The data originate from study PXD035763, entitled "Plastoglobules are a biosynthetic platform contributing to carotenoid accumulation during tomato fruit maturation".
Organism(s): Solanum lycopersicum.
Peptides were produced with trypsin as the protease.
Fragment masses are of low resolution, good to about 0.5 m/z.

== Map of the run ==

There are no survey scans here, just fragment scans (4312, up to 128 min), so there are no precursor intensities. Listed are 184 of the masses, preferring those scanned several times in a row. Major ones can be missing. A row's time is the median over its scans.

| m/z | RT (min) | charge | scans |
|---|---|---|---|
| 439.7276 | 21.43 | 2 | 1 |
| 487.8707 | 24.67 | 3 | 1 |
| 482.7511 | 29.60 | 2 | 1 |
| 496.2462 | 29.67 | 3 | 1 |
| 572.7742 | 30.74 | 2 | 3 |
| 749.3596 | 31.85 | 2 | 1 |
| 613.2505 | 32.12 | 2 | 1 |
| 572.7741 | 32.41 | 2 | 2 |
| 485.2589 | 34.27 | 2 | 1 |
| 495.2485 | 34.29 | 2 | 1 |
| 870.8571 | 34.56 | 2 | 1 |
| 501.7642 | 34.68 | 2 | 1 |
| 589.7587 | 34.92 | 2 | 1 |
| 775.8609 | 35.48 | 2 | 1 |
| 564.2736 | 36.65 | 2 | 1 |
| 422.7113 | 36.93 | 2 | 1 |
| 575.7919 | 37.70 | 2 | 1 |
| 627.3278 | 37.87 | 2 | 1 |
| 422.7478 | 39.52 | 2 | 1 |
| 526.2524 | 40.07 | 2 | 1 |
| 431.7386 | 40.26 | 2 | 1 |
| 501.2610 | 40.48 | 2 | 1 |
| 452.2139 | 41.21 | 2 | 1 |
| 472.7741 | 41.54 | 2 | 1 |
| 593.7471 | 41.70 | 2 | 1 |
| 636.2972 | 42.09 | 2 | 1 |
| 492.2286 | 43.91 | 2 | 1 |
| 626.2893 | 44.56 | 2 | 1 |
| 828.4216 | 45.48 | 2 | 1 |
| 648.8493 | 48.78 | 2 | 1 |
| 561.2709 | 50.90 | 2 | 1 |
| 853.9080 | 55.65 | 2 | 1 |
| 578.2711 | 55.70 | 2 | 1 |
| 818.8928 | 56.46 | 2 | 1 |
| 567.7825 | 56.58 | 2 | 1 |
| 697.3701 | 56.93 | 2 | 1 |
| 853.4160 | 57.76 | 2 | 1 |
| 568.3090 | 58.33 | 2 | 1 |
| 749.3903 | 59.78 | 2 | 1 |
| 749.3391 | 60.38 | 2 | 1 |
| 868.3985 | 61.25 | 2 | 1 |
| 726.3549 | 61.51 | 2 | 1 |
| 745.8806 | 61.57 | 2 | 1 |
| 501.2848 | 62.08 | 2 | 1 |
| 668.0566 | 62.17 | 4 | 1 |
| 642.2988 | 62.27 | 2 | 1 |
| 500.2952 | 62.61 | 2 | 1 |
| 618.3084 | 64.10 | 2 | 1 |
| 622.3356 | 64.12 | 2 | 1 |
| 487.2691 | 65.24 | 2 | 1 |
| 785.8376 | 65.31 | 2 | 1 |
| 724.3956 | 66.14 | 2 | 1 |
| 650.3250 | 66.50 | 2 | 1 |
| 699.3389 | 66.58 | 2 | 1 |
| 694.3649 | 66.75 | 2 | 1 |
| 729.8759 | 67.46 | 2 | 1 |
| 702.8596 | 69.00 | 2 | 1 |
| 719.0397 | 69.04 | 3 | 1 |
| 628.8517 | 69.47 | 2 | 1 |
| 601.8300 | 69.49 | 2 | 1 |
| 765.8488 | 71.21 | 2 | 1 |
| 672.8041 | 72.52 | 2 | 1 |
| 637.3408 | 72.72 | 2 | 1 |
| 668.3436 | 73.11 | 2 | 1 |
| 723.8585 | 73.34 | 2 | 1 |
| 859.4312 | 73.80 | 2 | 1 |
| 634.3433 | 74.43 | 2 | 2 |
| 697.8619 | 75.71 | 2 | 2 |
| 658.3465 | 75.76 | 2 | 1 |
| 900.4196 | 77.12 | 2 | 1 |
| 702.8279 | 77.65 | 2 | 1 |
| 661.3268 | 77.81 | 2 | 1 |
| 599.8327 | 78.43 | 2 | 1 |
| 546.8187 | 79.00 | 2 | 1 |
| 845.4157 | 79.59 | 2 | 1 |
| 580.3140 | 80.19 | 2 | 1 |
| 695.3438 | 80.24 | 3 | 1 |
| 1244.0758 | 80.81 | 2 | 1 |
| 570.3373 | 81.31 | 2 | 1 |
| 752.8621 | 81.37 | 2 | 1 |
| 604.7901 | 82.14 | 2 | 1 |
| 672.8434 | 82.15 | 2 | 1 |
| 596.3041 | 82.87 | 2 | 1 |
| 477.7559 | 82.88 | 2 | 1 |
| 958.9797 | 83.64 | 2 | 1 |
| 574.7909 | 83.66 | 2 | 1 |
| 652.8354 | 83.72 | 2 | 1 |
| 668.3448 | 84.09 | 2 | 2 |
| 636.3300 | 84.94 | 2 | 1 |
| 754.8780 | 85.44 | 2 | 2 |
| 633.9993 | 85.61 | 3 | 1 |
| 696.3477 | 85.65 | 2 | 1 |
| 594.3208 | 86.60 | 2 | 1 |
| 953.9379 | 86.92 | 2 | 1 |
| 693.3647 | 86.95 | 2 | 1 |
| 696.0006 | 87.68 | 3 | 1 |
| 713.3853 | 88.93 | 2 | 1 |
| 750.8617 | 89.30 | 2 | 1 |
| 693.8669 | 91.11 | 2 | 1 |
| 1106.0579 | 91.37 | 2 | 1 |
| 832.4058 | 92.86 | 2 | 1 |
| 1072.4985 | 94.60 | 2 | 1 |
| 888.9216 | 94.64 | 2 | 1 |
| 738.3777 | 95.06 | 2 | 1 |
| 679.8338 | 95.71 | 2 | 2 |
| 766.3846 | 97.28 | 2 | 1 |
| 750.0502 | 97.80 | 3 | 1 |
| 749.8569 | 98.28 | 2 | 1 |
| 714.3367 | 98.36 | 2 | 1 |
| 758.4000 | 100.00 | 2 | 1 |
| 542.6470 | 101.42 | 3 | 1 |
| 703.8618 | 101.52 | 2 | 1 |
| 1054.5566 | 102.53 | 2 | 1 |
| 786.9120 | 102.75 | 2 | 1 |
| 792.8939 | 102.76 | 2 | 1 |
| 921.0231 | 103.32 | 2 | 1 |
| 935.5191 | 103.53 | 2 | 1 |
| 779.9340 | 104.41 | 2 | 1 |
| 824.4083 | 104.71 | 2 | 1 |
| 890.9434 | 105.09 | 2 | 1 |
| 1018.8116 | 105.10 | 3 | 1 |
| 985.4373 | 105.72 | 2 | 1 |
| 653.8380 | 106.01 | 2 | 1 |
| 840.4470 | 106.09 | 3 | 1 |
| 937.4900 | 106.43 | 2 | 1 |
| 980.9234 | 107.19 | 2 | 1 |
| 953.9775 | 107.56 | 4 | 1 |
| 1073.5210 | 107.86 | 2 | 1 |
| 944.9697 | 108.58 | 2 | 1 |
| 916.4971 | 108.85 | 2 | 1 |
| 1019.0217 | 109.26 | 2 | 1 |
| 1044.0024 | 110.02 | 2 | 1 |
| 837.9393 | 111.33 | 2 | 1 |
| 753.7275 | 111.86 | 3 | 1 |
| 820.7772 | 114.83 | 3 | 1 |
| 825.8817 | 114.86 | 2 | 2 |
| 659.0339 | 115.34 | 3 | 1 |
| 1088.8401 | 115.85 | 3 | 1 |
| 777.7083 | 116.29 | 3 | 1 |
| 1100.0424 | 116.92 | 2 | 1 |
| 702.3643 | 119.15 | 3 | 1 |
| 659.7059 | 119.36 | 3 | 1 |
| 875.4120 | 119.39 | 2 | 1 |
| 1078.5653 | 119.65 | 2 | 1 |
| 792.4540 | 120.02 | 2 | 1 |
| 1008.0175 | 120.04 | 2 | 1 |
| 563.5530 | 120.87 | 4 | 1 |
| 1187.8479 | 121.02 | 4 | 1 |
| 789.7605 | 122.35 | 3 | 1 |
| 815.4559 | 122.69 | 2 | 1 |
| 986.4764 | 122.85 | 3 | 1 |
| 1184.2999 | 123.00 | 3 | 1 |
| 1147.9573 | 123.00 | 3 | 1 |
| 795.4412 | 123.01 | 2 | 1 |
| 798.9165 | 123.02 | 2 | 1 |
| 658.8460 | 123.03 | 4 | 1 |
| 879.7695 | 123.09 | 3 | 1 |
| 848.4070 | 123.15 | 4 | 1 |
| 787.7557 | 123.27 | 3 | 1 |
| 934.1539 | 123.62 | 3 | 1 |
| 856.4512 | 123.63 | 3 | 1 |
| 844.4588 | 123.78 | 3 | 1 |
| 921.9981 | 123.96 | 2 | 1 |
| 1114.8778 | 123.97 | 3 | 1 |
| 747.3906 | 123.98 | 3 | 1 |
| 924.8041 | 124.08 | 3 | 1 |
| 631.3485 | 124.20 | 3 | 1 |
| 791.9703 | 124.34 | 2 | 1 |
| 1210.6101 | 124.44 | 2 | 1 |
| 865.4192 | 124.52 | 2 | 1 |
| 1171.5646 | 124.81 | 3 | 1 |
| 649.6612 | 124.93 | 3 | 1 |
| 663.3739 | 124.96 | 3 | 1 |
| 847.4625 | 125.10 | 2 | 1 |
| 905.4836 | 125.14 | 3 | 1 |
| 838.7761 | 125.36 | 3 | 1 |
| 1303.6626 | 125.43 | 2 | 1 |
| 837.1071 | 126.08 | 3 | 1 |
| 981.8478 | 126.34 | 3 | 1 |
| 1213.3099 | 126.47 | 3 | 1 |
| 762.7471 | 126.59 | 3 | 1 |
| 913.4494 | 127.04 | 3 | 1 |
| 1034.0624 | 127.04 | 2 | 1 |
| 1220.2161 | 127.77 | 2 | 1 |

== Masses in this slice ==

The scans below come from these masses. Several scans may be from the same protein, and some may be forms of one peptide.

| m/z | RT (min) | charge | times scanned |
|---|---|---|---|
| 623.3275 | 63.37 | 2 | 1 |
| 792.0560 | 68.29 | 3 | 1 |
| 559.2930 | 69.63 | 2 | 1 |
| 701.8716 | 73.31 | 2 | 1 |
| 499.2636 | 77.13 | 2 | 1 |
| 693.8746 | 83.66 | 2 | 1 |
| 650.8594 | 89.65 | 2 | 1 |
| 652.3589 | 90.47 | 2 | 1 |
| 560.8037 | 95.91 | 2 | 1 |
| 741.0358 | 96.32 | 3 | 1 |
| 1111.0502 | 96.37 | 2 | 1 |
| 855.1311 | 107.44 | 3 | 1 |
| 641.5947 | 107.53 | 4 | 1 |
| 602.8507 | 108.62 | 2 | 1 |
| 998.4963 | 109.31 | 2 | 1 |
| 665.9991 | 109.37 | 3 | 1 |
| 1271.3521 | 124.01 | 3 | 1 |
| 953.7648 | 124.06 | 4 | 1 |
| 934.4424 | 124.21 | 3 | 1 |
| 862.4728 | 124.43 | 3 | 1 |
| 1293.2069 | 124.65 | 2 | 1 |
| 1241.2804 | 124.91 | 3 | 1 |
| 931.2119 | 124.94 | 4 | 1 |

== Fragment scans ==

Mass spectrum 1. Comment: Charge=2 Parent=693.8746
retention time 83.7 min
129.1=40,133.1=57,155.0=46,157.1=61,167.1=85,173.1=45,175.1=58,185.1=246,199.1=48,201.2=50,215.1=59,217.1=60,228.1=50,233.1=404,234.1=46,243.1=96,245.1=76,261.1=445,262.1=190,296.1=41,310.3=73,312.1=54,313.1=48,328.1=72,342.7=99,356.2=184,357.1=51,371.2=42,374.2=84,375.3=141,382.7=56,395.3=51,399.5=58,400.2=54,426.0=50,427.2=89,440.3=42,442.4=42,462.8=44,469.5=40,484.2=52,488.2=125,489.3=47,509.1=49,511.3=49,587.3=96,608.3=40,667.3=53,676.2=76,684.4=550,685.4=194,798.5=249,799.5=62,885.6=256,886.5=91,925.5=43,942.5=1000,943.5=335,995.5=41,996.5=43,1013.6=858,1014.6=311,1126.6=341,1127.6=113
Candidate: EMLAGSNPVLISR
P(correct): 99%
From: Linoleate 9S-lipoxygenase B (LOX1.2, P38416)
Explained peaks: 157.1 -> y1-H2O; 175.1 -> y1; 233.1 -> a2; 243.1 -> b2-H2O; 245.1 -> y2-NH3; 261.1 -> b2; 262.1 -> y2; 342.7 -> y6++; 356.2 -> b3-H2O; 374.2 -> b3; 375.3 -> y3; 427.2 -> b4-H2O; 484.2 -> b5-H2O; 488.2 -> y4; 489.3 -> y4 isotope; 587.3 -> y5; 667.3 -> y6-NH3; 684.4 -> y6; 685.4 -> y6 isotope; 798.5 -> y7; 799.5 -> y7 isotope; 885.6 -> y8; 886.5 -> y8 isotope; 925.5 -> y9-NH3; 942.5 -> y9; 943.5 -> y9 isotope; 996.5 -> y10-NH3; 1013.6 -> y10; 1014.6 -> y10 isotope; 1126.6 -> y11; 1127.6 -> y11 isotope

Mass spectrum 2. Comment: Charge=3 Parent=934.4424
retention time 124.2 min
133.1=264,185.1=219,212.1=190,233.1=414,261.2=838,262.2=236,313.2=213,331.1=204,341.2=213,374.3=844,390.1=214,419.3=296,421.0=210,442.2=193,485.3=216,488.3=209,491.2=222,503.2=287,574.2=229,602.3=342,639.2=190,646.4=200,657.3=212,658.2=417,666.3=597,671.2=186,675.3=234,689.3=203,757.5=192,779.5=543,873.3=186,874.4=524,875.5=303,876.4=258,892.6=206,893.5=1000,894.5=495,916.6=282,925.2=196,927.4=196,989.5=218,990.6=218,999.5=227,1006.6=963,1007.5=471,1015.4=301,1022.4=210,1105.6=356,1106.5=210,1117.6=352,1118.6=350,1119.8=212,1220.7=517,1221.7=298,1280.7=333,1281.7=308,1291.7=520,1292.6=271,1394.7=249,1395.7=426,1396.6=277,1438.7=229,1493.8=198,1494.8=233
Candidate: ALC[+57.0215]DNTPNEFNSFADVLNLYEGGIK
P(correct): 99%
From: Linoleate 9S-lipoxygenase B (LOX1.2, P38416)
Explained peaks: 185.1 -> b2; 374.3 -> y4; 390.1 -> y7++; 442.2 -> b4-H2O; 485.3 -> y5-H2O; 503.2 -> y5; 574.2 -> b5; 646.4 -> y12++; 657.3 -> b6-H2O; 658.2 -> b6-NH3; 666.3 -> y6; 675.3 -> b6; 779.5 -> y7; 893.5 -> y8; 894.5 -> y8 isotope; 989.5 -> y9-NH3; 1006.6 -> y9; 1007.5 -> y9 isotope; 1015.4 -> b9; 1105.6 -> y10; 1106.5 -> y10 isotope; 1220.7 -> y11; 1221.7 -> y11 isotope; 1291.7 -> y12; 1292.6 -> y12 isotope; 1438.7 -> y13

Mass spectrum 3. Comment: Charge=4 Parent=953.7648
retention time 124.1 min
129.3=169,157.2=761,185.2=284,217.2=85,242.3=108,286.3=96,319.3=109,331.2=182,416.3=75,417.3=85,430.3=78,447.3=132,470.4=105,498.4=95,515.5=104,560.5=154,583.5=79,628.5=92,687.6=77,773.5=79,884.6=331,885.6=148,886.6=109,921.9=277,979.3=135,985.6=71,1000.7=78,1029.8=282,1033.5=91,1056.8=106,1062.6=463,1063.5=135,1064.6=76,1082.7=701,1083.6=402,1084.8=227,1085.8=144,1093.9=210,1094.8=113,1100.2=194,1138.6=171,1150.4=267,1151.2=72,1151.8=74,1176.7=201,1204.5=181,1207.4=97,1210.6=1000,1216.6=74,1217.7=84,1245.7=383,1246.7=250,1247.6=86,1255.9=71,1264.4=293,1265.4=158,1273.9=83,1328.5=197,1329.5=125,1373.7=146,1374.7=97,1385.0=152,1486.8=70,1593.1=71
Candidate: AITDNISSEILKDILQTDGQGLLKYPTPQVIQGDK
P(correct): 99%
From: Linoleate 9S-lipoxygenase B (LOX1.2, P38416)
Explained peaks: 129.3 -> y1-H2O; 157.2 -> a2; 185.2 -> b2; 286.3 -> b3; 319.3 -> y3; 430.3 -> y4-NH3; 447.3 -> y4; 498.4 -> b5-NH3; 515.5 -> b5; 560.5 -> y5; 628.5 -> b6; 884.6 -> y8; 885.6 -> y8 isotope; 921.9 -> y17++; 979.3 -> y18++; 985.6 -> y9; 1029.8 -> y19++; 1033.5 -> y28+++; 1062.6 -> y29+++; 1082.7 -> y10; 1083.6 -> y10 isotope; 1093.9 -> y20++; 1100.2 -> y30+++; 1150.4 -> y21++; 1176.7 -> y32+++; 1245.7 -> y11; 1246.7 -> y11 isotope; 1264.4 -> y23++; 1328.5 -> y24++; 1373.7 -> y12; 1374.7 -> y12 isotope; 1385.0 -> y25++; 1486.8 -> y13; 1593.1 -> y29++

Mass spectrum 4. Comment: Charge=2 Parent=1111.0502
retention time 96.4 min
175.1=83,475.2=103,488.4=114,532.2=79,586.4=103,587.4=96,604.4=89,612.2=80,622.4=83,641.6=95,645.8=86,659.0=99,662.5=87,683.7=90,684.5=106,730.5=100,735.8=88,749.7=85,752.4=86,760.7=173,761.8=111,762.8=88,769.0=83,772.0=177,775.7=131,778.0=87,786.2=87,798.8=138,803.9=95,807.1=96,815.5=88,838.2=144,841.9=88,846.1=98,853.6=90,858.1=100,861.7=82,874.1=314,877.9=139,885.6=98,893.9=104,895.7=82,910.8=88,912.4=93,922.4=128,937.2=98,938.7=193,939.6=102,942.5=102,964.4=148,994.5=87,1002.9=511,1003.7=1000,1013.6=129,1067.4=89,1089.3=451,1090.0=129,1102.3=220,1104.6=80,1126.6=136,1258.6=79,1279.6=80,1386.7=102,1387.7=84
Against scan 1, the neutral mass is about 834.35 Da heavier. Recurring here: scan 1's y1, y4, y5, y6, y8, y9, y10 and y11.
Candidate: TDEEFGREMLAGSNPVLISR
P(correct): 99%
From: Linoleate 9S-lipoxygenase B (LOX1.2, P38416)
Explained peaks: 175.1 -> y1; 475.2 -> b4; 488.4 -> y4; 587.4 -> y5; 684.5 -> y6; 772.0 -> y14++; 874.1 -> y16++; 885.6 -> y8; 938.7 -> y17++; 942.5 -> y9; 964.4 -> b8; 1002.9 -> y18++; 1013.6 -> y10; 1067.4 -> a9; 1102.3 -> prec-H2O++; 1126.6 -> y11; 1279.6 -> b11; 1386.7 -> y13; 1387.7 -> y13 isotope

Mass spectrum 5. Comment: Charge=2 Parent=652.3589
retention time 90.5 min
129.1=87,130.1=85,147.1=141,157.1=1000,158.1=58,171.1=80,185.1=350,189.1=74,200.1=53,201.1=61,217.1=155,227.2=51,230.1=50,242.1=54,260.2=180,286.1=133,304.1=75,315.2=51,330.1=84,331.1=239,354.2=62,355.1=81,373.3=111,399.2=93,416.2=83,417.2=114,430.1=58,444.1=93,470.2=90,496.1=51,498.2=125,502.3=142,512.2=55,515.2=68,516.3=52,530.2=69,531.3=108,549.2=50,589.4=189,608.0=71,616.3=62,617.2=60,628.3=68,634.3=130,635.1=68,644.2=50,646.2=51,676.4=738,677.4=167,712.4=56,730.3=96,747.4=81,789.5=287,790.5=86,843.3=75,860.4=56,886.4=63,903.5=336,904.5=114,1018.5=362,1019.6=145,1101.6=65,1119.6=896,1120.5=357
Against scan 3, this peptide measures about 2508.33 Da lighter. Recurring here: that scan's b2, b3, b5 and b6.
Candidate: AITDNISSEILK
P(correct): 99%
From: Linoleate 9S-lipoxygenase B (LOX1.2, P38416)
Explained peaks: 129.1 -> y1-H2O; 147.1 -> y1; 157.1 -> a2; 185.1 -> b2; 242.1 -> y2-H2O; 260.2 -> y2; 286.1 -> b3; 373.3 -> y3; 498.2 -> b5-NH3; 502.3 -> y4; 515.2 -> b5; 589.4 -> y5; 628.3 -> b6; 676.4 -> y6; 677.4 -> y6 isotope; 789.5 -> y7; 790.5 -> y7 isotope; 886.4 -> y8-NH3; 903.5 -> y8; 904.5 -> y8 isotope; 1018.5 -> y9; 1019.6 -> y9 isotope; 1101.6 -> y10-H2O; 1119.6 -> y10; 1120.5 -> y10 isotope

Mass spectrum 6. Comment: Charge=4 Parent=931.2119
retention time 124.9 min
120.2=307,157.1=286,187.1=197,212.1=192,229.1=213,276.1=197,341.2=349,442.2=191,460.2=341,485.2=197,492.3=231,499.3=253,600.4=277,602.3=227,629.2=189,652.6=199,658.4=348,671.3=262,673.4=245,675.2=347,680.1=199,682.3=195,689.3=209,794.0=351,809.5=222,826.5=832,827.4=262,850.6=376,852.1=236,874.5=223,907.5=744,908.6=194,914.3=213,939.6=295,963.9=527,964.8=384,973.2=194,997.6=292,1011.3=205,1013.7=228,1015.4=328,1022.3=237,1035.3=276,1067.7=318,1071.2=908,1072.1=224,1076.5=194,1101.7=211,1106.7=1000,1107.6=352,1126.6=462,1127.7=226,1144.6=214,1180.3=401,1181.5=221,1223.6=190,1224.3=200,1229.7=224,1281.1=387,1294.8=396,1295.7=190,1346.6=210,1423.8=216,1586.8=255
Compared with scan 2, the neutral mass is about 920.51 Da heavier. Shared peaks include scan 2's b6 and b9. Shifted by that mass, divided by the ion's charge: that scan's y4 to 1294.8 (y12 here), y5 to 1423.8 (y13 here), y6 to 1586.8 (y14 here), y7++ to 850.6 (y15++ here), y12++ to 1106.7 (y20++ here).
Candidate: ALC[+57.0215]DNTPNEFNSFADVLNLYEGGIKLPEGPWLK
P(correct): 99%
From: Linoleate 9S-lipoxygenase B (LOX1.2, P38416)
Explained peaks: 120.2 -> F immonium; 157.1 -> a2; 442.2 -> b4-H2O; 460.2 -> b4; 600.4 -> y5; 675.2 -> b6; 682.3 -> b12++; 794.0 -> y14++; 809.5 -> y7-NH3; 826.5 -> y7; 827.4 -> y7 isotope; 850.6 -> y15++; 907.5 -> y16++; 939.6 -> y8; 963.9 -> y17++; 1013.7 -> y18++; 1015.4 -> b9; 1067.7 -> y9; 1071.2 -> y19++; 1106.7 -> y20++; 1126.6 -> y30+++; 1144.6 -> b10-H2O; 1180.3 -> y21++; 1223.6 -> y22++; 1281.1 -> y23++; 1294.8 -> y12; 1295.7 -> y12 isotope; 1423.8 -> y13; 1586.8 -> y14

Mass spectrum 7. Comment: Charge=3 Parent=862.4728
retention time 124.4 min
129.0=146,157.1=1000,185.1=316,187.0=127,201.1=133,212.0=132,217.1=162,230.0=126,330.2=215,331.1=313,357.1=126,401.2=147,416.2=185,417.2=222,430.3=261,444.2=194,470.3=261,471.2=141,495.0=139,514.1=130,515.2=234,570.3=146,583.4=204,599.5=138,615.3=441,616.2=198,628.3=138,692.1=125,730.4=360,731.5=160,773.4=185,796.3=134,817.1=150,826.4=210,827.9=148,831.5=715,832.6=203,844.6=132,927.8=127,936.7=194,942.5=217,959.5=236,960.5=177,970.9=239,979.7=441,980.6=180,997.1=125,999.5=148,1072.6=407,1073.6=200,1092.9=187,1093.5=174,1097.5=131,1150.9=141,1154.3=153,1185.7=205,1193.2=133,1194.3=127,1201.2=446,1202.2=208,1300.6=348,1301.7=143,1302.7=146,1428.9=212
Relative to scan 3, the neutral mass is about 1226.63 Da lighter. The peaks in common include scan 3's b2, b5 and b6. Shifted by that mass, divided by the ion's charge: that scan's y29++ to 979.7 (y18++ here).
Candidate: AITDNISSEILKDILQTDGQGLLK
P(correct): 99%
From: Linoleate 9S-lipoxygenase B (LOX1.2, P38416)
Explained peaks: 157.1 -> a2; 185.1 -> b2; 401.2 -> b4; 430.3 -> y4; 515.2 -> b5; 615.3 -> y6; 616.2 -> y6 isotope; 628.3 -> b6; 730.4 -> y7; 731.5 -> y7 isotope; 827.9 -> y15++; 831.5 -> y8; 832.6 -> y8 isotope; 942.5 -> y9-NH3; 959.5 -> y9; 960.5 -> y9 isotope; 979.7 -> y18++; 1072.6 -> y10; 1073.6 -> y10 isotope; 1093.5 -> y20++; 1150.9 -> y21++; 1185.7 -> y11; 1201.2 -> y22++; 1300.6 -> y12; 1301.7 -> y12 isotope; 1428.9 -> y13

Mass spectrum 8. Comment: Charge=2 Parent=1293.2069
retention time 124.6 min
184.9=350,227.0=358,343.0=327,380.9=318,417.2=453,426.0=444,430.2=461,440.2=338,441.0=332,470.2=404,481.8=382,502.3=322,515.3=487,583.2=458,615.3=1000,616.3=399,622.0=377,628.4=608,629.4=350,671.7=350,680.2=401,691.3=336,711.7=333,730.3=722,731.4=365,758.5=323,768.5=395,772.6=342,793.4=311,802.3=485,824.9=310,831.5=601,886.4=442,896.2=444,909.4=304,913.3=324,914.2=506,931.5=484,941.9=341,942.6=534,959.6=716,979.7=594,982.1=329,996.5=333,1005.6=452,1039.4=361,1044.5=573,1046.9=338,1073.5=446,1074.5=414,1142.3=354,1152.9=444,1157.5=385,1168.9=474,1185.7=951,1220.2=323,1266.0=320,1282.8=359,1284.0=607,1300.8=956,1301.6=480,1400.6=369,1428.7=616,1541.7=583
The same neutral mass as scan 7, at another charge and at about the same time. The peaks in common include scan 7's y6, y7, y8, y9, y11, y12, y13 and y18++.
Candidate: AITDNISSEILKDILQTDGQGLLK
P(correct): 99%
From: Linoleate 9S-lipoxygenase B (LOX1.2, P38416)
Explained peaks: 184.9 -> b2; 430.2 -> y4; 515.3 -> b5; 615.3 -> y6; 616.3 -> y6 isotope; 628.4 -> b6; 730.3 -> y7; 731.4 -> y7 isotope; 802.3 -> b8; 831.5 -> y8; 931.5 -> b9; 959.6 -> y9; 979.7 -> y18++; 1044.5 -> b10; 1157.5 -> b11; 1185.7 -> y11; 1284.0 -> prec-H2O++; 1300.8 -> y12; 1301.6 -> y12 isotope; 1400.6 -> b13; 1428.7 -> y13; 1541.7 -> y14

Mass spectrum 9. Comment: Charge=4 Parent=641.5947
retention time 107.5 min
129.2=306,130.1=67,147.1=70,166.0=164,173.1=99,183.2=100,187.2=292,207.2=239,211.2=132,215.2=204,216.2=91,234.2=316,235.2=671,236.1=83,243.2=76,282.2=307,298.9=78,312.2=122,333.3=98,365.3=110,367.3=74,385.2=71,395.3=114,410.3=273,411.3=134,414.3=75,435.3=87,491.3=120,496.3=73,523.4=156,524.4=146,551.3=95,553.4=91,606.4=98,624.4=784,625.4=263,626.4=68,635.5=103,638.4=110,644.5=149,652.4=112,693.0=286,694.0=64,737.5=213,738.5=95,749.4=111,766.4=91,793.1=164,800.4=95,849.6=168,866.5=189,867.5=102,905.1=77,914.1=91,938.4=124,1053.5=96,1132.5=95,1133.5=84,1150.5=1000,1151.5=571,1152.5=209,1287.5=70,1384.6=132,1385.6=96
Candidate: TLKPLAIELSLPHPDGDQFGTVSK
P(correct): 50%
Alternatives: TLKPIAIELSLPHPDGDQFGTVSK (confidence 50%)
The sequence fits with Ile and with Leu.
From: Linoleate 9S-lipoxygenase B (LOX1.2, P38416)
Explained peaks (best match): 129.2 -> y1-H2O; 147.1 -> y1; 187.2 -> a2; 215.2 -> b2; 234.2 -> y2; 333.3 -> y3; 491.3 -> y5; 553.4 -> b5; 606.4 -> b6-H2O; 624.4 -> b6; 625.4 -> b6 isotope; 635.5 -> y12-H2O++; 638.4 -> y6; 644.5 -> y12++; 693.0 -> y13++; 737.5 -> b7; 738.5 -> b7 isotope; 749.4 -> y14++ or y7-NH3; 766.4 -> y7; 793.1 -> y15++; 849.6 -> y16++; 866.5 -> b8; 867.5 -> b8 isotope; 905.1 -> y17-H2O++; 914.1 -> y17++; 938.4 -> y9; 1053.5 -> y10; 1132.5 -> y11-H2O; 1150.5 -> y11; 1151.5 -> y11 isotope; 1287.5 -> y12; 1384.6 -> y13; 1385.6 -> y13 isotope

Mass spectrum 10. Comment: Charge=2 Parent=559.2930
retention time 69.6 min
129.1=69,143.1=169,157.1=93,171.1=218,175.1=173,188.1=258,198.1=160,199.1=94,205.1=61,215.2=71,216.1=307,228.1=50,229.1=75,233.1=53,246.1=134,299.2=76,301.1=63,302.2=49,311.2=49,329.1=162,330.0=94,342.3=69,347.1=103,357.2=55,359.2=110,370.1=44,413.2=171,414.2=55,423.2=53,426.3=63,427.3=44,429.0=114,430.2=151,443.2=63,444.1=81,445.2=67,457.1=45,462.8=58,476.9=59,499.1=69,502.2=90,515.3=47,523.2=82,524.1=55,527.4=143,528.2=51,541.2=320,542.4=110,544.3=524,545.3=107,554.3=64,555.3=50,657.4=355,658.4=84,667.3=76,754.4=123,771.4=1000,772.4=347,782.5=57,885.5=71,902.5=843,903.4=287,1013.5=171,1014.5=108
Candidate: NTMNINALAR
P(correct): 99%
From: Linoleate 9S-lipoxygenase B (LOX1.2, P38416)
Explained peaks: 157.1 -> y1-H2O; 175.1 -> y1; 188.1 -> a2; 198.1 -> b2-H2O; 216.1 -> b2; 228.1 -> y2-H2O; 229.1 -> y2-NH3; 246.1 -> y2; 329.1 -> b3-H2O; 342.3 -> y3-NH3; 347.1 -> b3; 359.2 -> y3; 413.2 -> y4-NH3; 414.2 -> y4-NH3 isotope; 430.2 -> y4; 443.2 -> b4-H2O; 444.1 -> b4-NH3; 502.2 -> y9++; 544.3 -> y5; 545.3 -> y5 isotope; 657.4 -> y6; 658.4 -> y6 isotope; 754.4 -> y7-NH3; 771.4 -> y7; 772.4 -> y7 isotope; 885.5 -> y8-NH3; 902.5 -> y8; 903.4 -> y8 isotope

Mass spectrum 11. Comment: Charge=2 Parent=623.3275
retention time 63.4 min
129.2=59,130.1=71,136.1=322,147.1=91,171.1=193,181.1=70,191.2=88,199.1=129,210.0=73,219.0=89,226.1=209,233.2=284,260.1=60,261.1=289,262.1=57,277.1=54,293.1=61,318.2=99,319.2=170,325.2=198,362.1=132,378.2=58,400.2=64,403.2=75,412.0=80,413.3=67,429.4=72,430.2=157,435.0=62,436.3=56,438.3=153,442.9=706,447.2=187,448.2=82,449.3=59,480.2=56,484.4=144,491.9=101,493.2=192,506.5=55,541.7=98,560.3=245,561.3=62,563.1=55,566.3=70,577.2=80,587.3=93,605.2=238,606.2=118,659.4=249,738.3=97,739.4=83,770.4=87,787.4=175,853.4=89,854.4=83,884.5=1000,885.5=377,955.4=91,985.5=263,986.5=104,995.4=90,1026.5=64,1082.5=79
Relative to scan 3, this peptide measures about 2566.39 Da lighter. Recurring here: scan 3's y3, y4, y5, y8 and y9.
Candidate: YPTPQVIQGDK
P(correct): 99%
From: Linoleate 9S-lipoxygenase B (LOX1.2, P38416)
Explained peaks: 129.2 -> y1-H2O; 130.1 -> y1-NH3; 147.1 -> y1; 233.2 -> a2; 261.1 -> b2; 319.2 -> y3; 362.1 -> b3; 430.2 -> y4-NH3; 442.9 -> y8++; 447.2 -> y4; 493.2 -> y9++; 541.7 -> y10++; 560.3 -> y5; 561.3 -> y5 isotope; 587.3 -> b5; 659.4 -> y6; 770.4 -> y7-NH3; 787.4 -> y7; 884.5 -> y8; 885.5 -> y8 isotope; 985.5 -> y9; 986.5 -> y9 isotope

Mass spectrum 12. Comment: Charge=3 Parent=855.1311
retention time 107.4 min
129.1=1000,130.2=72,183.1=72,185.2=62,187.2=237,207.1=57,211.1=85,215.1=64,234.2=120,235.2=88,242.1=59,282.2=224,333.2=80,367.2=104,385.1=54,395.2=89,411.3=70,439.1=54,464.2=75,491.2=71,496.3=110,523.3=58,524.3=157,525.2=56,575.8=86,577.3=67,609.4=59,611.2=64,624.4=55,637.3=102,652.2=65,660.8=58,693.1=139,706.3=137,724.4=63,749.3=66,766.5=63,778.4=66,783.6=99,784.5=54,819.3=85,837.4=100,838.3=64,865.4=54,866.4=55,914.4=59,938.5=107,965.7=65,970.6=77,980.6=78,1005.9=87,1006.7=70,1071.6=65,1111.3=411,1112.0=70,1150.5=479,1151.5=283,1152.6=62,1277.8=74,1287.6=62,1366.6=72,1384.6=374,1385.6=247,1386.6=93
Candidate: TLKPLAIELSLPHPDGDQFGTVSK
P(correct): 75%
Alternatives: TLKPIAIELSLPHPDGDQFGTVSK (confidence 25%)
The sequence fits with Ile and with Leu.
From: Linoleate 9S-lipoxygenase B (LOX1.2, P38416)
Explained peaks (best match): 129.1 -> y1-H2O; 187.2 -> a2; 215.1 -> b2; 234.2 -> y2; 333.2 -> y3; 491.2 -> y5; 575.8 -> y11++; 624.4 -> b6; 693.1 -> y13++; 766.5 -> y7; 866.4 -> b8; 938.5 -> y9; 970.6 -> y18++; 1005.9 -> y19++; 1111.3 -> y21++; 1150.5 -> y11; 1151.5 -> y11 isotope; 1287.6 -> y12; 1366.6 -> y13-H2O; 1384.6 -> y13; 1385.6 -> y13 isotope

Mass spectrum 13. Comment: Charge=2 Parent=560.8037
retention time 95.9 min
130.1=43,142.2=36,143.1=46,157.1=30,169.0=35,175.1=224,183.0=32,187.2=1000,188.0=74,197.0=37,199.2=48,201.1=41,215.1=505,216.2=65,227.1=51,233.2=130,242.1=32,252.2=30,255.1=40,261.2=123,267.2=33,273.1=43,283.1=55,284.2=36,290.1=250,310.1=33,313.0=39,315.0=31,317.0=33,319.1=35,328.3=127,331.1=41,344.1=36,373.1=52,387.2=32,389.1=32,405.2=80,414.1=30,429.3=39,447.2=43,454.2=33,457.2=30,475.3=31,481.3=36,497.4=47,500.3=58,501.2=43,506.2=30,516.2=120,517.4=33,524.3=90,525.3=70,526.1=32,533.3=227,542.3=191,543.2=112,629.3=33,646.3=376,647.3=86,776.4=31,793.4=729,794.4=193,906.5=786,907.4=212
Candidate: TLLFLQDDR
P(correct): 99%
From: Linoleate 9S-lipoxygenase B (LOX1.2, P38416)
Explained peaks: 157.1 -> y1-H2O; 175.1 -> y1; 187.2 -> a2; 197.0 -> b2-H2O; 215.1 -> b2; 273.1 -> y2-NH3; 290.1 -> y2; 328.3 -> b3; 387.2 -> y3-H2O; 405.2 -> y3; 457.2 -> b4-H2O; 475.3 -> b4; 516.2 -> y4-NH3; 517.4 -> y4-NH3 isotope; 533.3 -> y4; 629.3 -> y5-NH3; 646.3 -> y5; 647.3 -> y5 isotope; 776.4 -> y6-NH3; 793.4 -> y6; 794.4 -> y6 isotope; 906.5 -> y7; 907.4 -> y7 isotope

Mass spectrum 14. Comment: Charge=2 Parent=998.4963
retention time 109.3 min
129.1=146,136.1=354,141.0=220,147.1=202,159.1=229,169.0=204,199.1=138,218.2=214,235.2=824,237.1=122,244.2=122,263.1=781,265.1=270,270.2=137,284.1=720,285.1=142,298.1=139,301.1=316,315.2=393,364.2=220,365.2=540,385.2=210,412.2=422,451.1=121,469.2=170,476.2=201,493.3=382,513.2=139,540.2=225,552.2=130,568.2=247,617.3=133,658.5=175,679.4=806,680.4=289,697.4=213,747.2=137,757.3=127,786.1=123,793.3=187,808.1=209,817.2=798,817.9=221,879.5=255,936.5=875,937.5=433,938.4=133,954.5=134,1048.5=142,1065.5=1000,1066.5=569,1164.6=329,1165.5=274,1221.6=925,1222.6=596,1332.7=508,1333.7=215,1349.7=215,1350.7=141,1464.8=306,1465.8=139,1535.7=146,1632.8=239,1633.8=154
Candidate: VYTPADQGVEGSIWQFAK
P(correct): 99%
From: Linoleate 9S-lipoxygenase B (LOX1.2, P38416)
Explained peaks: 129.1 -> y1-H2O; 136.1 -> Y immonium; 147.1 -> y1; 159.1 -> W immonium; 218.2 -> y2; 235.2 -> a2; 263.1 -> b2; 364.2 -> b3; 365.2 -> y3; 476.2 -> y4-NH3; 493.3 -> y4; 679.4 -> y5; 680.4 -> y5 isotope; 757.3 -> b7-H2O; 808.1 -> y15-H2O++; 817.2 -> y15++; 879.5 -> y7; 936.5 -> y8; 937.5 -> y8 isotope; 1048.5 -> y9-NH3; 1065.5 -> y9; 1066.5 -> y9 isotope; 1164.6 -> y10; 1165.5 -> y10 isotope; 1221.6 -> y11; 1222.6 -> y11 isotope; 1332.7 -> y12-NH3; 1333.7 -> y12-NH3 isotope; 1349.7 -> y12; 1350.7 -> y12 isotope; 1464.8 -> y13; 1465.8 -> y13 isotope; 1535.7 -> y14; 1632.8 -> y15; 1633.8 -> y15 isotope

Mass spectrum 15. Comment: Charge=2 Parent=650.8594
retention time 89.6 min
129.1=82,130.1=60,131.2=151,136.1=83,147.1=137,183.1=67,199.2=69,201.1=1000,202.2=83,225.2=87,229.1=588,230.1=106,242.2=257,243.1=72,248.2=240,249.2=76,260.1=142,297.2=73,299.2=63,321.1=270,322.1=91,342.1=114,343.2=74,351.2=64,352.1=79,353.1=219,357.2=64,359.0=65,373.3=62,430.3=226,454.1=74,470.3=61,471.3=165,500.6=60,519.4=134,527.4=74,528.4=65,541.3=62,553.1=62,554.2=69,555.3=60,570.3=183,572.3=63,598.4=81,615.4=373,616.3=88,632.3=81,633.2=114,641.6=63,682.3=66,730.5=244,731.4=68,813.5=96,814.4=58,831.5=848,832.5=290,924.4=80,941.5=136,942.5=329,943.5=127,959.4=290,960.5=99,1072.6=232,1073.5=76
Compared with scan 7, this peptide measures about 1284.69 Da lighter. Shared peaks include scan 7's y4, y6, y7, y8, y9 and y10.
Candidate: DILQTDGQGLLK
P(correct): 99%
From: Linoleate 9S-lipoxygenase B (LOX1.2, P38416)
Explained peaks: 129.1 -> y1-H2O; 147.1 -> y1; 201.1 -> a2; 229.1 -> b2; 242.2 -> y2-H2O; 260.1 -> y2; 342.1 -> b3; 373.3 -> y3; 430.3 -> y4; 470.3 -> b4; 471.3 -> y9-H2O++; 541.3 -> y5-NH3; 554.2 -> b5-NH3; 598.4 -> y6-NH3; 615.4 -> y6; 616.3 -> y6 isotope; 730.5 -> y7; 731.4 -> y7 isotope; 813.5 -> y8-H2O; 831.5 -> y8; 832.5 -> y8 isotope; 941.5 -> y9-H2O; 942.5 -> y9-NH3; 943.5 -> y9-NH3 isotope; 959.4 -> y9; 960.5 -> y9 isotope; 1072.6 -> y10; 1073.5 -> y10 isotope

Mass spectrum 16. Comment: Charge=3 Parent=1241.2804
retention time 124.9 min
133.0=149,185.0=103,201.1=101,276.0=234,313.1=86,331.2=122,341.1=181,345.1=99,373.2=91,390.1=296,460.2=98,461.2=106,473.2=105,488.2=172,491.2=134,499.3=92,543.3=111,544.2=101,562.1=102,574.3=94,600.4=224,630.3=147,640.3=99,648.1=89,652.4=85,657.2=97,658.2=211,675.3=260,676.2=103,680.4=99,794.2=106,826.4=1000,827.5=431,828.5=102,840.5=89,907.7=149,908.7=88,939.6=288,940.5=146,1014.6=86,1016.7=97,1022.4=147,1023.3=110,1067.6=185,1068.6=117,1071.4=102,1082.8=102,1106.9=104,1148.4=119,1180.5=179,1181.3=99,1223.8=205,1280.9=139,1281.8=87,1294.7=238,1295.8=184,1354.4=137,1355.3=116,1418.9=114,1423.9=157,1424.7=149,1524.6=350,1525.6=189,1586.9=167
Same neutral mass as scan 6, at another charge and at about the same time. The peaks in common include scan 6's y13, y14, y14++, y16++, y19++, y20++, y22++ and y23++.
Candidate: ALC[+57.0215]DNTPNEFNSFADVLNLYEGGIKLPEGPWLK
P(correct): 99%
From: Linoleate 9S-lipoxygenase B (LOX1.2, P38416)
Explained peaks: 185.0 -> b2; 345.1 -> b3; 460.2 -> b4; 543.3 -> y4; 574.3 -> b5; 600.4 -> y5; 648.1 -> y12++; 657.2 -> b6-H2O; 658.2 -> b6-NH3; 675.3 -> b6; 676.2 -> b6 isotope; 794.2 -> y14++; 826.4 -> y7; 827.5 -> y7 isotope; 907.7 -> y16++; 939.6 -> y8; 940.5 -> y8 isotope; 1016.7 -> y27+++; 1067.6 -> y9; 1071.4 -> y19++; 1106.9 -> y20++; 1223.8 -> y22++; 1280.9 -> y23++; 1294.7 -> y12; 1295.8 -> y12 isotope; 1354.4 -> y24++; 1418.9 -> y25++; 1423.9 -> y13; 1424.7 -> y13 isotope; 1524.6 -> y27++; 1586.9 -> y14

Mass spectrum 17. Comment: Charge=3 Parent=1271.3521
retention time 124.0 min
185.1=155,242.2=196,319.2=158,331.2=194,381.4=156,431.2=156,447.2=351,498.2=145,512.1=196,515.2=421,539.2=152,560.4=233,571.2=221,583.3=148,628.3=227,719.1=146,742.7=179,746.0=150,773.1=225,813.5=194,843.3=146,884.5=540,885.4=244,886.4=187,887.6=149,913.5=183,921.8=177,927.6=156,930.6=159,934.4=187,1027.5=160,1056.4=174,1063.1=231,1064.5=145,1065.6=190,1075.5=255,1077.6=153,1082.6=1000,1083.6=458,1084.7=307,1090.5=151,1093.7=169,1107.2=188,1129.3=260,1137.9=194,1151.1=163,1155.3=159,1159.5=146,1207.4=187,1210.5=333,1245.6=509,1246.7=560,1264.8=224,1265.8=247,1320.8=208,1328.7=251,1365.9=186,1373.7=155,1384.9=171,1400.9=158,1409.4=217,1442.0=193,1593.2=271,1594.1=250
The same neutral mass as scan 3, in a different charge state and at about the same time. The peaks in common include that scan's y10, y11, y12, y17++, y20++, y24++, y25++ and y29++.
Candidate: AITDNISSEILKDILQTDGQGLLKYPTPQVIQGDK
P(correct): 90%
From: Linoleate 9S-lipoxygenase B (LOX1.2, P38416)
Explained peaks: 185.1 -> b2; 319.2 -> y3; 447.2 -> y4; 498.2 -> b5-NH3; 515.2 -> b5; 560.4 -> y5; 628.3 -> b6; 843.3 -> y23+++; 884.5 -> y8; 885.4 -> y8 isotope; 921.8 -> y17++; 1064.5 -> y10-H2O; 1065.6 -> y10-NH3; 1082.6 -> y10; 1083.6 -> y10 isotope; 1093.7 -> y20++; 1107.2 -> b21++; 1245.6 -> y11; 1328.7 -> y24++; 1365.9 -> b25++; 1373.7 -> y12; 1384.9 -> y25++; 1593.2 -> y29++

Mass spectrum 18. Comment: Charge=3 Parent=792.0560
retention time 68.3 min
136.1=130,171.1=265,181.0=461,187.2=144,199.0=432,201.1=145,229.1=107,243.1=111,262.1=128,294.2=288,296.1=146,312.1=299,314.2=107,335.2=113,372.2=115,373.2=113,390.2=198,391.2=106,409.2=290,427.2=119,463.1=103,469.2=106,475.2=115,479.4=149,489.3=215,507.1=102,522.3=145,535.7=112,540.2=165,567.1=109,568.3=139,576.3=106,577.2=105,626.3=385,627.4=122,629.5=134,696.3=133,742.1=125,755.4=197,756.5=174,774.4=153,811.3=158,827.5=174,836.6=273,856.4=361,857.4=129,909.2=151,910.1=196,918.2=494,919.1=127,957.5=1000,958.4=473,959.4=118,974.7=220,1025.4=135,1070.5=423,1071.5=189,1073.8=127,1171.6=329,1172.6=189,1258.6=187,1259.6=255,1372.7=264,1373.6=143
Candidate: LDPTIYGNQNSTITTEHVQDK
P(correct): 99%
From: Linoleate 9S-lipoxygenase B (LOX1.2, P38416)
Explained peaks: 136.1 -> Y immonium; 201.1 -> a2; 229.1 -> b2; 262.1 -> y2; 372.2 -> y3-H2O; 390.2 -> y3; 409.2 -> b4-H2O; 427.2 -> b4; 479.4 -> y8++; 489.3 -> y4; 522.3 -> b5-H2O; 535.7 -> y9++; 540.2 -> b5; 626.3 -> y5; 627.4 -> y5 isotope; 755.4 -> y6; 827.5 -> y15-H2O++; 836.6 -> y15++; 856.4 -> y7; 918.2 -> y16++; 957.5 -> y8; 958.4 -> y8 isotope; 974.7 -> y17++; 1070.5 -> y9; 1071.5 -> y9 isotope; 1073.8 -> y19++; 1171.6 -> y10; 1172.6 -> y10 isotope; 1258.6 -> y11; 1372.7 -> y12; 1373.6 -> y12 isotope

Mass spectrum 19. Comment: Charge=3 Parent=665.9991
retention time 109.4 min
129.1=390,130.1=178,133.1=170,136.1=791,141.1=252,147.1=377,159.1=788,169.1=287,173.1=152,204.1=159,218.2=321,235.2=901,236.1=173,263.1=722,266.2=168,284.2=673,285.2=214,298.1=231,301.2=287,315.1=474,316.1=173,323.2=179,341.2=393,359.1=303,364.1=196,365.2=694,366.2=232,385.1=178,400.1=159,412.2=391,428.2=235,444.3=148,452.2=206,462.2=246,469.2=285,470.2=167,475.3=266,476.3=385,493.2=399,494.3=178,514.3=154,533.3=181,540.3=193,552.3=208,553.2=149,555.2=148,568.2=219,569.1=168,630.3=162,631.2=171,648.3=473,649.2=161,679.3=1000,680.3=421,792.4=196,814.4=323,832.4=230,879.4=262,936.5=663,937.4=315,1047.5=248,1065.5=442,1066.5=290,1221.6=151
Same neutral mass as scan 14, in a different charge state and at about the same time. Shared peaks include that scan's y2, y3, y4, y5, y7, y8, y9 and y11.
Candidate: VYTPADQGVEGSIWQFAK
P(correct): 99%
From: Linoleate 9S-lipoxygenase B (LOX1.2, P38416)
Explained peaks: 129.1 -> y1-H2O; 136.1 -> Y immonium; 147.1 -> y1; 159.1 -> W immonium; 218.2 -> y2; 235.2 -> a2; 263.1 -> b2; 364.1 -> b3; 365.2 -> y3; 366.2 -> y3 isotope; 475.3 -> y4-H2O; 476.3 -> y4-NH3; 493.2 -> y4; 494.3 -> y4 isotope; 514.3 -> b5-H2O; 533.3 -> y9++; 679.3 -> y5; 680.3 -> y5 isotope; 792.4 -> y6; 814.4 -> b8-H2O; 832.4 -> b8; 879.4 -> y7; 936.5 -> y8; 937.4 -> y8 isotope; 1047.5 -> y9-H2O; 1065.5 -> y9; 1066.5 -> y9 isotope; 1221.6 -> y11

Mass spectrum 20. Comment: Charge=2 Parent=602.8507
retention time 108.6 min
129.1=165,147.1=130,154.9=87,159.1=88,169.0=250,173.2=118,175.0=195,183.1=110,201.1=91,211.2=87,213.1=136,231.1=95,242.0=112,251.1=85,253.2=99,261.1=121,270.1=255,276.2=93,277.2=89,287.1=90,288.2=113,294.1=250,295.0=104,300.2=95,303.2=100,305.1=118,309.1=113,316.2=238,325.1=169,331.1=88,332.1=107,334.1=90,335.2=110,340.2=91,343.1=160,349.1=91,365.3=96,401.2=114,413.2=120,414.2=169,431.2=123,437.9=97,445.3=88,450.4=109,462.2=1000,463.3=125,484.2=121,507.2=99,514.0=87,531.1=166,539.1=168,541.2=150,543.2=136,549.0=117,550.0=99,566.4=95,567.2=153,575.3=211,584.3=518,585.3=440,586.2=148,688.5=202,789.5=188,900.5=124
Candidate: SSLQTLLPAFK
P(correct): 99%
From: Linoleate 9S-lipoxygenase B (LOX1.2, P38416)
Explained peaks: 129.1 -> y1-H2O; 147.1 -> y1 or a2; 175.0 -> b2; 270.1 -> b3-H2O; 288.2 -> b3; 294.1 -> y2; 365.3 -> y3; 462.2 -> y4; 463.3 -> y4 isotope; 575.3 -> y5; 688.5 -> y6; 789.5 -> y7; 900.5 -> y8-NH3

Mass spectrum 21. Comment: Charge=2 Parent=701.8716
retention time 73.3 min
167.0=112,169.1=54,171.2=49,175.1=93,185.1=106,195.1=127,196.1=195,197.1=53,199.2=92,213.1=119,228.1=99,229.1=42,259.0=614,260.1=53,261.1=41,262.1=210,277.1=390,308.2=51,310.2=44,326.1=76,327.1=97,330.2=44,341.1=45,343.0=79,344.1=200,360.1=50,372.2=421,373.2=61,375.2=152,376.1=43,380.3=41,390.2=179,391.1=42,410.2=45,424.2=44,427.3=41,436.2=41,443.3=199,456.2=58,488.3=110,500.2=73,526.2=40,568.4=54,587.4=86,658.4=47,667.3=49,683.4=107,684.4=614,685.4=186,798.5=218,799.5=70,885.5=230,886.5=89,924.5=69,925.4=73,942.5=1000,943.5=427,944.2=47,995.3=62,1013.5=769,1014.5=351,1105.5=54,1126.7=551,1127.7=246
Relative to scan 1, the neutral mass is about 15.99 Da heavier. The peaks in common include scan 1's y4, y5, y6, y7, y8, y9, y10 and y11. Shifted by that mass: that scan's b2 to 277.1, b3 to 390.2.
Candidate: EM[+15.9949]LAGSNPVLISR
P(correct): 99%
From: Linoleate 9S-lipoxygenase B (LOX1.2, P38416)
Explained peaks: 175.1 -> y1; 259.0 -> b2-H2O; 262.1 -> y2; 277.1 -> b2; 372.2 -> b3-H2O; 373.2 -> b3-H2O isotope; 375.2 -> y3; 376.1 -> y3 isotope; 390.2 -> b3; 391.1 -> b3 isotope; 443.3 -> b4-H2O or y8++; 488.3 -> y4; 500.2 -> b5-H2O; 587.4 -> y5; 667.3 -> y6-NH3; 684.4 -> y6; 685.4 -> y6 isotope; 798.5 -> y7; 799.5 -> y7 isotope; 885.5 -> y8; 886.5 -> y8 isotope; 924.5 -> y9-H2O; 925.4 -> y9-NH3; 942.5 -> y9; 943.5 -> y9 isotope; 1013.5 -> y10; 1014.5 -> y10 isotope; 1126.7 -> y11; 1127.7 -> y11 isotope

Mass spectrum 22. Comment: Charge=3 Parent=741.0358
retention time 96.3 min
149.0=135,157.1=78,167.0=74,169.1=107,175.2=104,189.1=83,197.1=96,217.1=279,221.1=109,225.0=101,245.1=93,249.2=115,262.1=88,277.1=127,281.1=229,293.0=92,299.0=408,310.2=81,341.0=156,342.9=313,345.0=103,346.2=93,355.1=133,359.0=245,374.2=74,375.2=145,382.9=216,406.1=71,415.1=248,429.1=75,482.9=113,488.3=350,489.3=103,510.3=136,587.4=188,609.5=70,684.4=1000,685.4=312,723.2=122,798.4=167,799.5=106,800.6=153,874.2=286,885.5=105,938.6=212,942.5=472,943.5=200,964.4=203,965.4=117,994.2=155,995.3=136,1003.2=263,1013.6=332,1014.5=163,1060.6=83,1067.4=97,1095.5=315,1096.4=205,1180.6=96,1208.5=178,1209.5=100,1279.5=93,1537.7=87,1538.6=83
The same neutral mass as scan 4, in a different charge state and at about the same time. The peaks in common include that scan's y5, y6, y8, y9, y10, y16++, y17++ and y18++.
Candidate: TDEEFGREMLAGSNPVLISR
P(correct): 99%
From: Linoleate 9S-lipoxygenase B (LOX1.2, P38416)
Explained peaks: 157.1 -> y1-H2O; 175.2 -> y1; 189.1 -> a2; 217.1 -> b2; 245.1 -> y2-NH3; 262.1 -> y2; 342.9 -> y6++; 375.2 -> y3; 482.9 -> b8++; 488.3 -> y4; 489.3 -> y4 isotope; 587.4 -> y5; 684.4 -> y6; 685.4 -> y6 isotope; 798.4 -> y7; 799.5 -> y7 isotope; 800.6 -> y15++; 874.2 -> y16++; 885.5 -> y8; 938.6 -> y17++; 942.5 -> y9; 943.5 -> y9 isotope; 964.4 -> b8; 965.4 -> b8 isotope; 994.2 -> y18-H2O++; 1003.2 -> y18++; 1013.6 -> y10; 1014.5 -> y10 isotope; 1060.6 -> y19++; 1095.5 -> b9; 1096.4 -> b9 isotope; 1208.5 -> b10; 1209.5 -> b10 isotope; 1279.5 -> b11; 1537.7 -> b14; 1538.6 -> b14 isotope

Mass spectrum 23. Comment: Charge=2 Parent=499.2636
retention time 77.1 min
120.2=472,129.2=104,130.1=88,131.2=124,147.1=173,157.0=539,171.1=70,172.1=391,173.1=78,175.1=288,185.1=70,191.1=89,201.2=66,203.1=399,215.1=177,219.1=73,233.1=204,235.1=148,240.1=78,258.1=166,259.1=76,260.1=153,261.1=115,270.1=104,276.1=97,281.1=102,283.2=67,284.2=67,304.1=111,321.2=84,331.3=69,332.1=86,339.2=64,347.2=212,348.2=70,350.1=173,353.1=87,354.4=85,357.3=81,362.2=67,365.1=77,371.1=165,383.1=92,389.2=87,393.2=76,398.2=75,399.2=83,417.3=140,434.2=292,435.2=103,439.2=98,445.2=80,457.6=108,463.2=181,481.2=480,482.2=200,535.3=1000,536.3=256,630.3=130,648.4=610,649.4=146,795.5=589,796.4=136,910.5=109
Candidate: SDFLTSSLK
P(correct): 99%
From: Linoleate 9S-lipoxygenase B (LOX1.2, P38416)
Explained peaks: 120.2 -> F immonium; 129.2 -> y1-H2O; 147.1 -> y1; 175.1 -> a2; 185.1 -> b2-H2O; 203.1 -> b2; 260.1 -> y2; 332.1 -> b3-H2O; 347.2 -> y3; 350.1 -> b3; 398.2 -> y7++; 417.3 -> y4-NH3; 434.2 -> y4; 435.2 -> y4 isotope; 445.2 -> b4-H2O; 463.2 -> b4; 535.3 -> y5; 536.3 -> y5 isotope; 630.3 -> y6-H2O; 648.4 -> y6; 649.4 -> y6 isotope; 795.5 -> y7; 796.4 -> y7 isotope; 910.5 -> y8

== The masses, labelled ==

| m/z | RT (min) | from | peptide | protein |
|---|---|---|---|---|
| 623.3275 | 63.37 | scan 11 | YPTPQVIQGDK | LOX1.2 |
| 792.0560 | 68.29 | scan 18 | LDPTIYGNQNSTITTEHVQDK | LOX1.2 |
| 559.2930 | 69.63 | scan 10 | NTMNINALAR | LOX1.2 |
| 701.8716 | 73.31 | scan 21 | EM[+15.9949]LAGSNPVLISR | LOX1.2 |
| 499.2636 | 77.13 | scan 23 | SDFLTSSLK | LOX1.2 |
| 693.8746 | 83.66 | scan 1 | EMLAGSNPVLISR | LOX1.2 |
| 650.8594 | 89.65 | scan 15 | DILQTDGQGLLK | LOX1.2 |
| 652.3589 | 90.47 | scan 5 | AITDNISSEILK | LOX1.2 |
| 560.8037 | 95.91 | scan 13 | TLLFLQDDR | LOX1.2 |
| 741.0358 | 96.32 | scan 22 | TDEEFGREMLAGSNPVLISR | LOX1.2 |
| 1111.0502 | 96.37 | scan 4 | TDEEFGREMLAGSNPVLISR | LOX1.2 |
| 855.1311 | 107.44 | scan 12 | TLKPLAIELSLPHPDGDQFGTVSK (I or L uncertain) | LOX1.2 |
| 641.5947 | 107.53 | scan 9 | TLKPLAIELSLPHPDGDQFGTVSK (I or L uncertain) | LOX1.2 |
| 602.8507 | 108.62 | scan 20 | SSLQTLLPAFK | LOX1.2 |
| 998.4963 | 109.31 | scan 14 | VYTPADQGVEGSIWQFAK | LOX1.2 |
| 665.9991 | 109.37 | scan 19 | VYTPADQGVEGSIWQFAK | LOX1.2 |
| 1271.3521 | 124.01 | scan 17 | AITDNISSEILKDILQTDGQGLLKYPTPQVIQGDK | LOX1.2 |
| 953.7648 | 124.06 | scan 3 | AITDNISSEILKDILQTDGQGLLKYPTPQVIQGDK | LOX1.2 |
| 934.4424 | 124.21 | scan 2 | ALC[+57.0215]DNTPNEFNSFADVLNLYEGGIK | LOX1.2 |
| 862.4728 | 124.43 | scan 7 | AITDNISSEILKDILQTDGQGLLK | LOX1.2 |
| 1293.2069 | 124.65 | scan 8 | AITDNISSEILKDILQTDGQGLLK | LOX1.2 |
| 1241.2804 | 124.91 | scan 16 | ALC[+57.0215]DNTPNEFNSFADVLNLYEGGIKLPEGPWLK | LOX1.2 |
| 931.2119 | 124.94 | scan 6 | ALC[+57.0215]DNTPNEFNSFADVLNLYEGGIKLPEGPWLK | LOX1.2 |

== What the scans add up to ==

- Scans 1, 2, 3, 4, 5, 6, 7, 8, 9, 10, 11, 12, 13, 14, 15, 16, 17, 18, 19, 20, 21, 22 and 23: 16 peptides of Linoleate 9S-lipoxygenase B (LOX1.2, P38416). These scans cover residues 270-357, 362-381, 391-411, 455-505 and 556-565 of its 859 residues.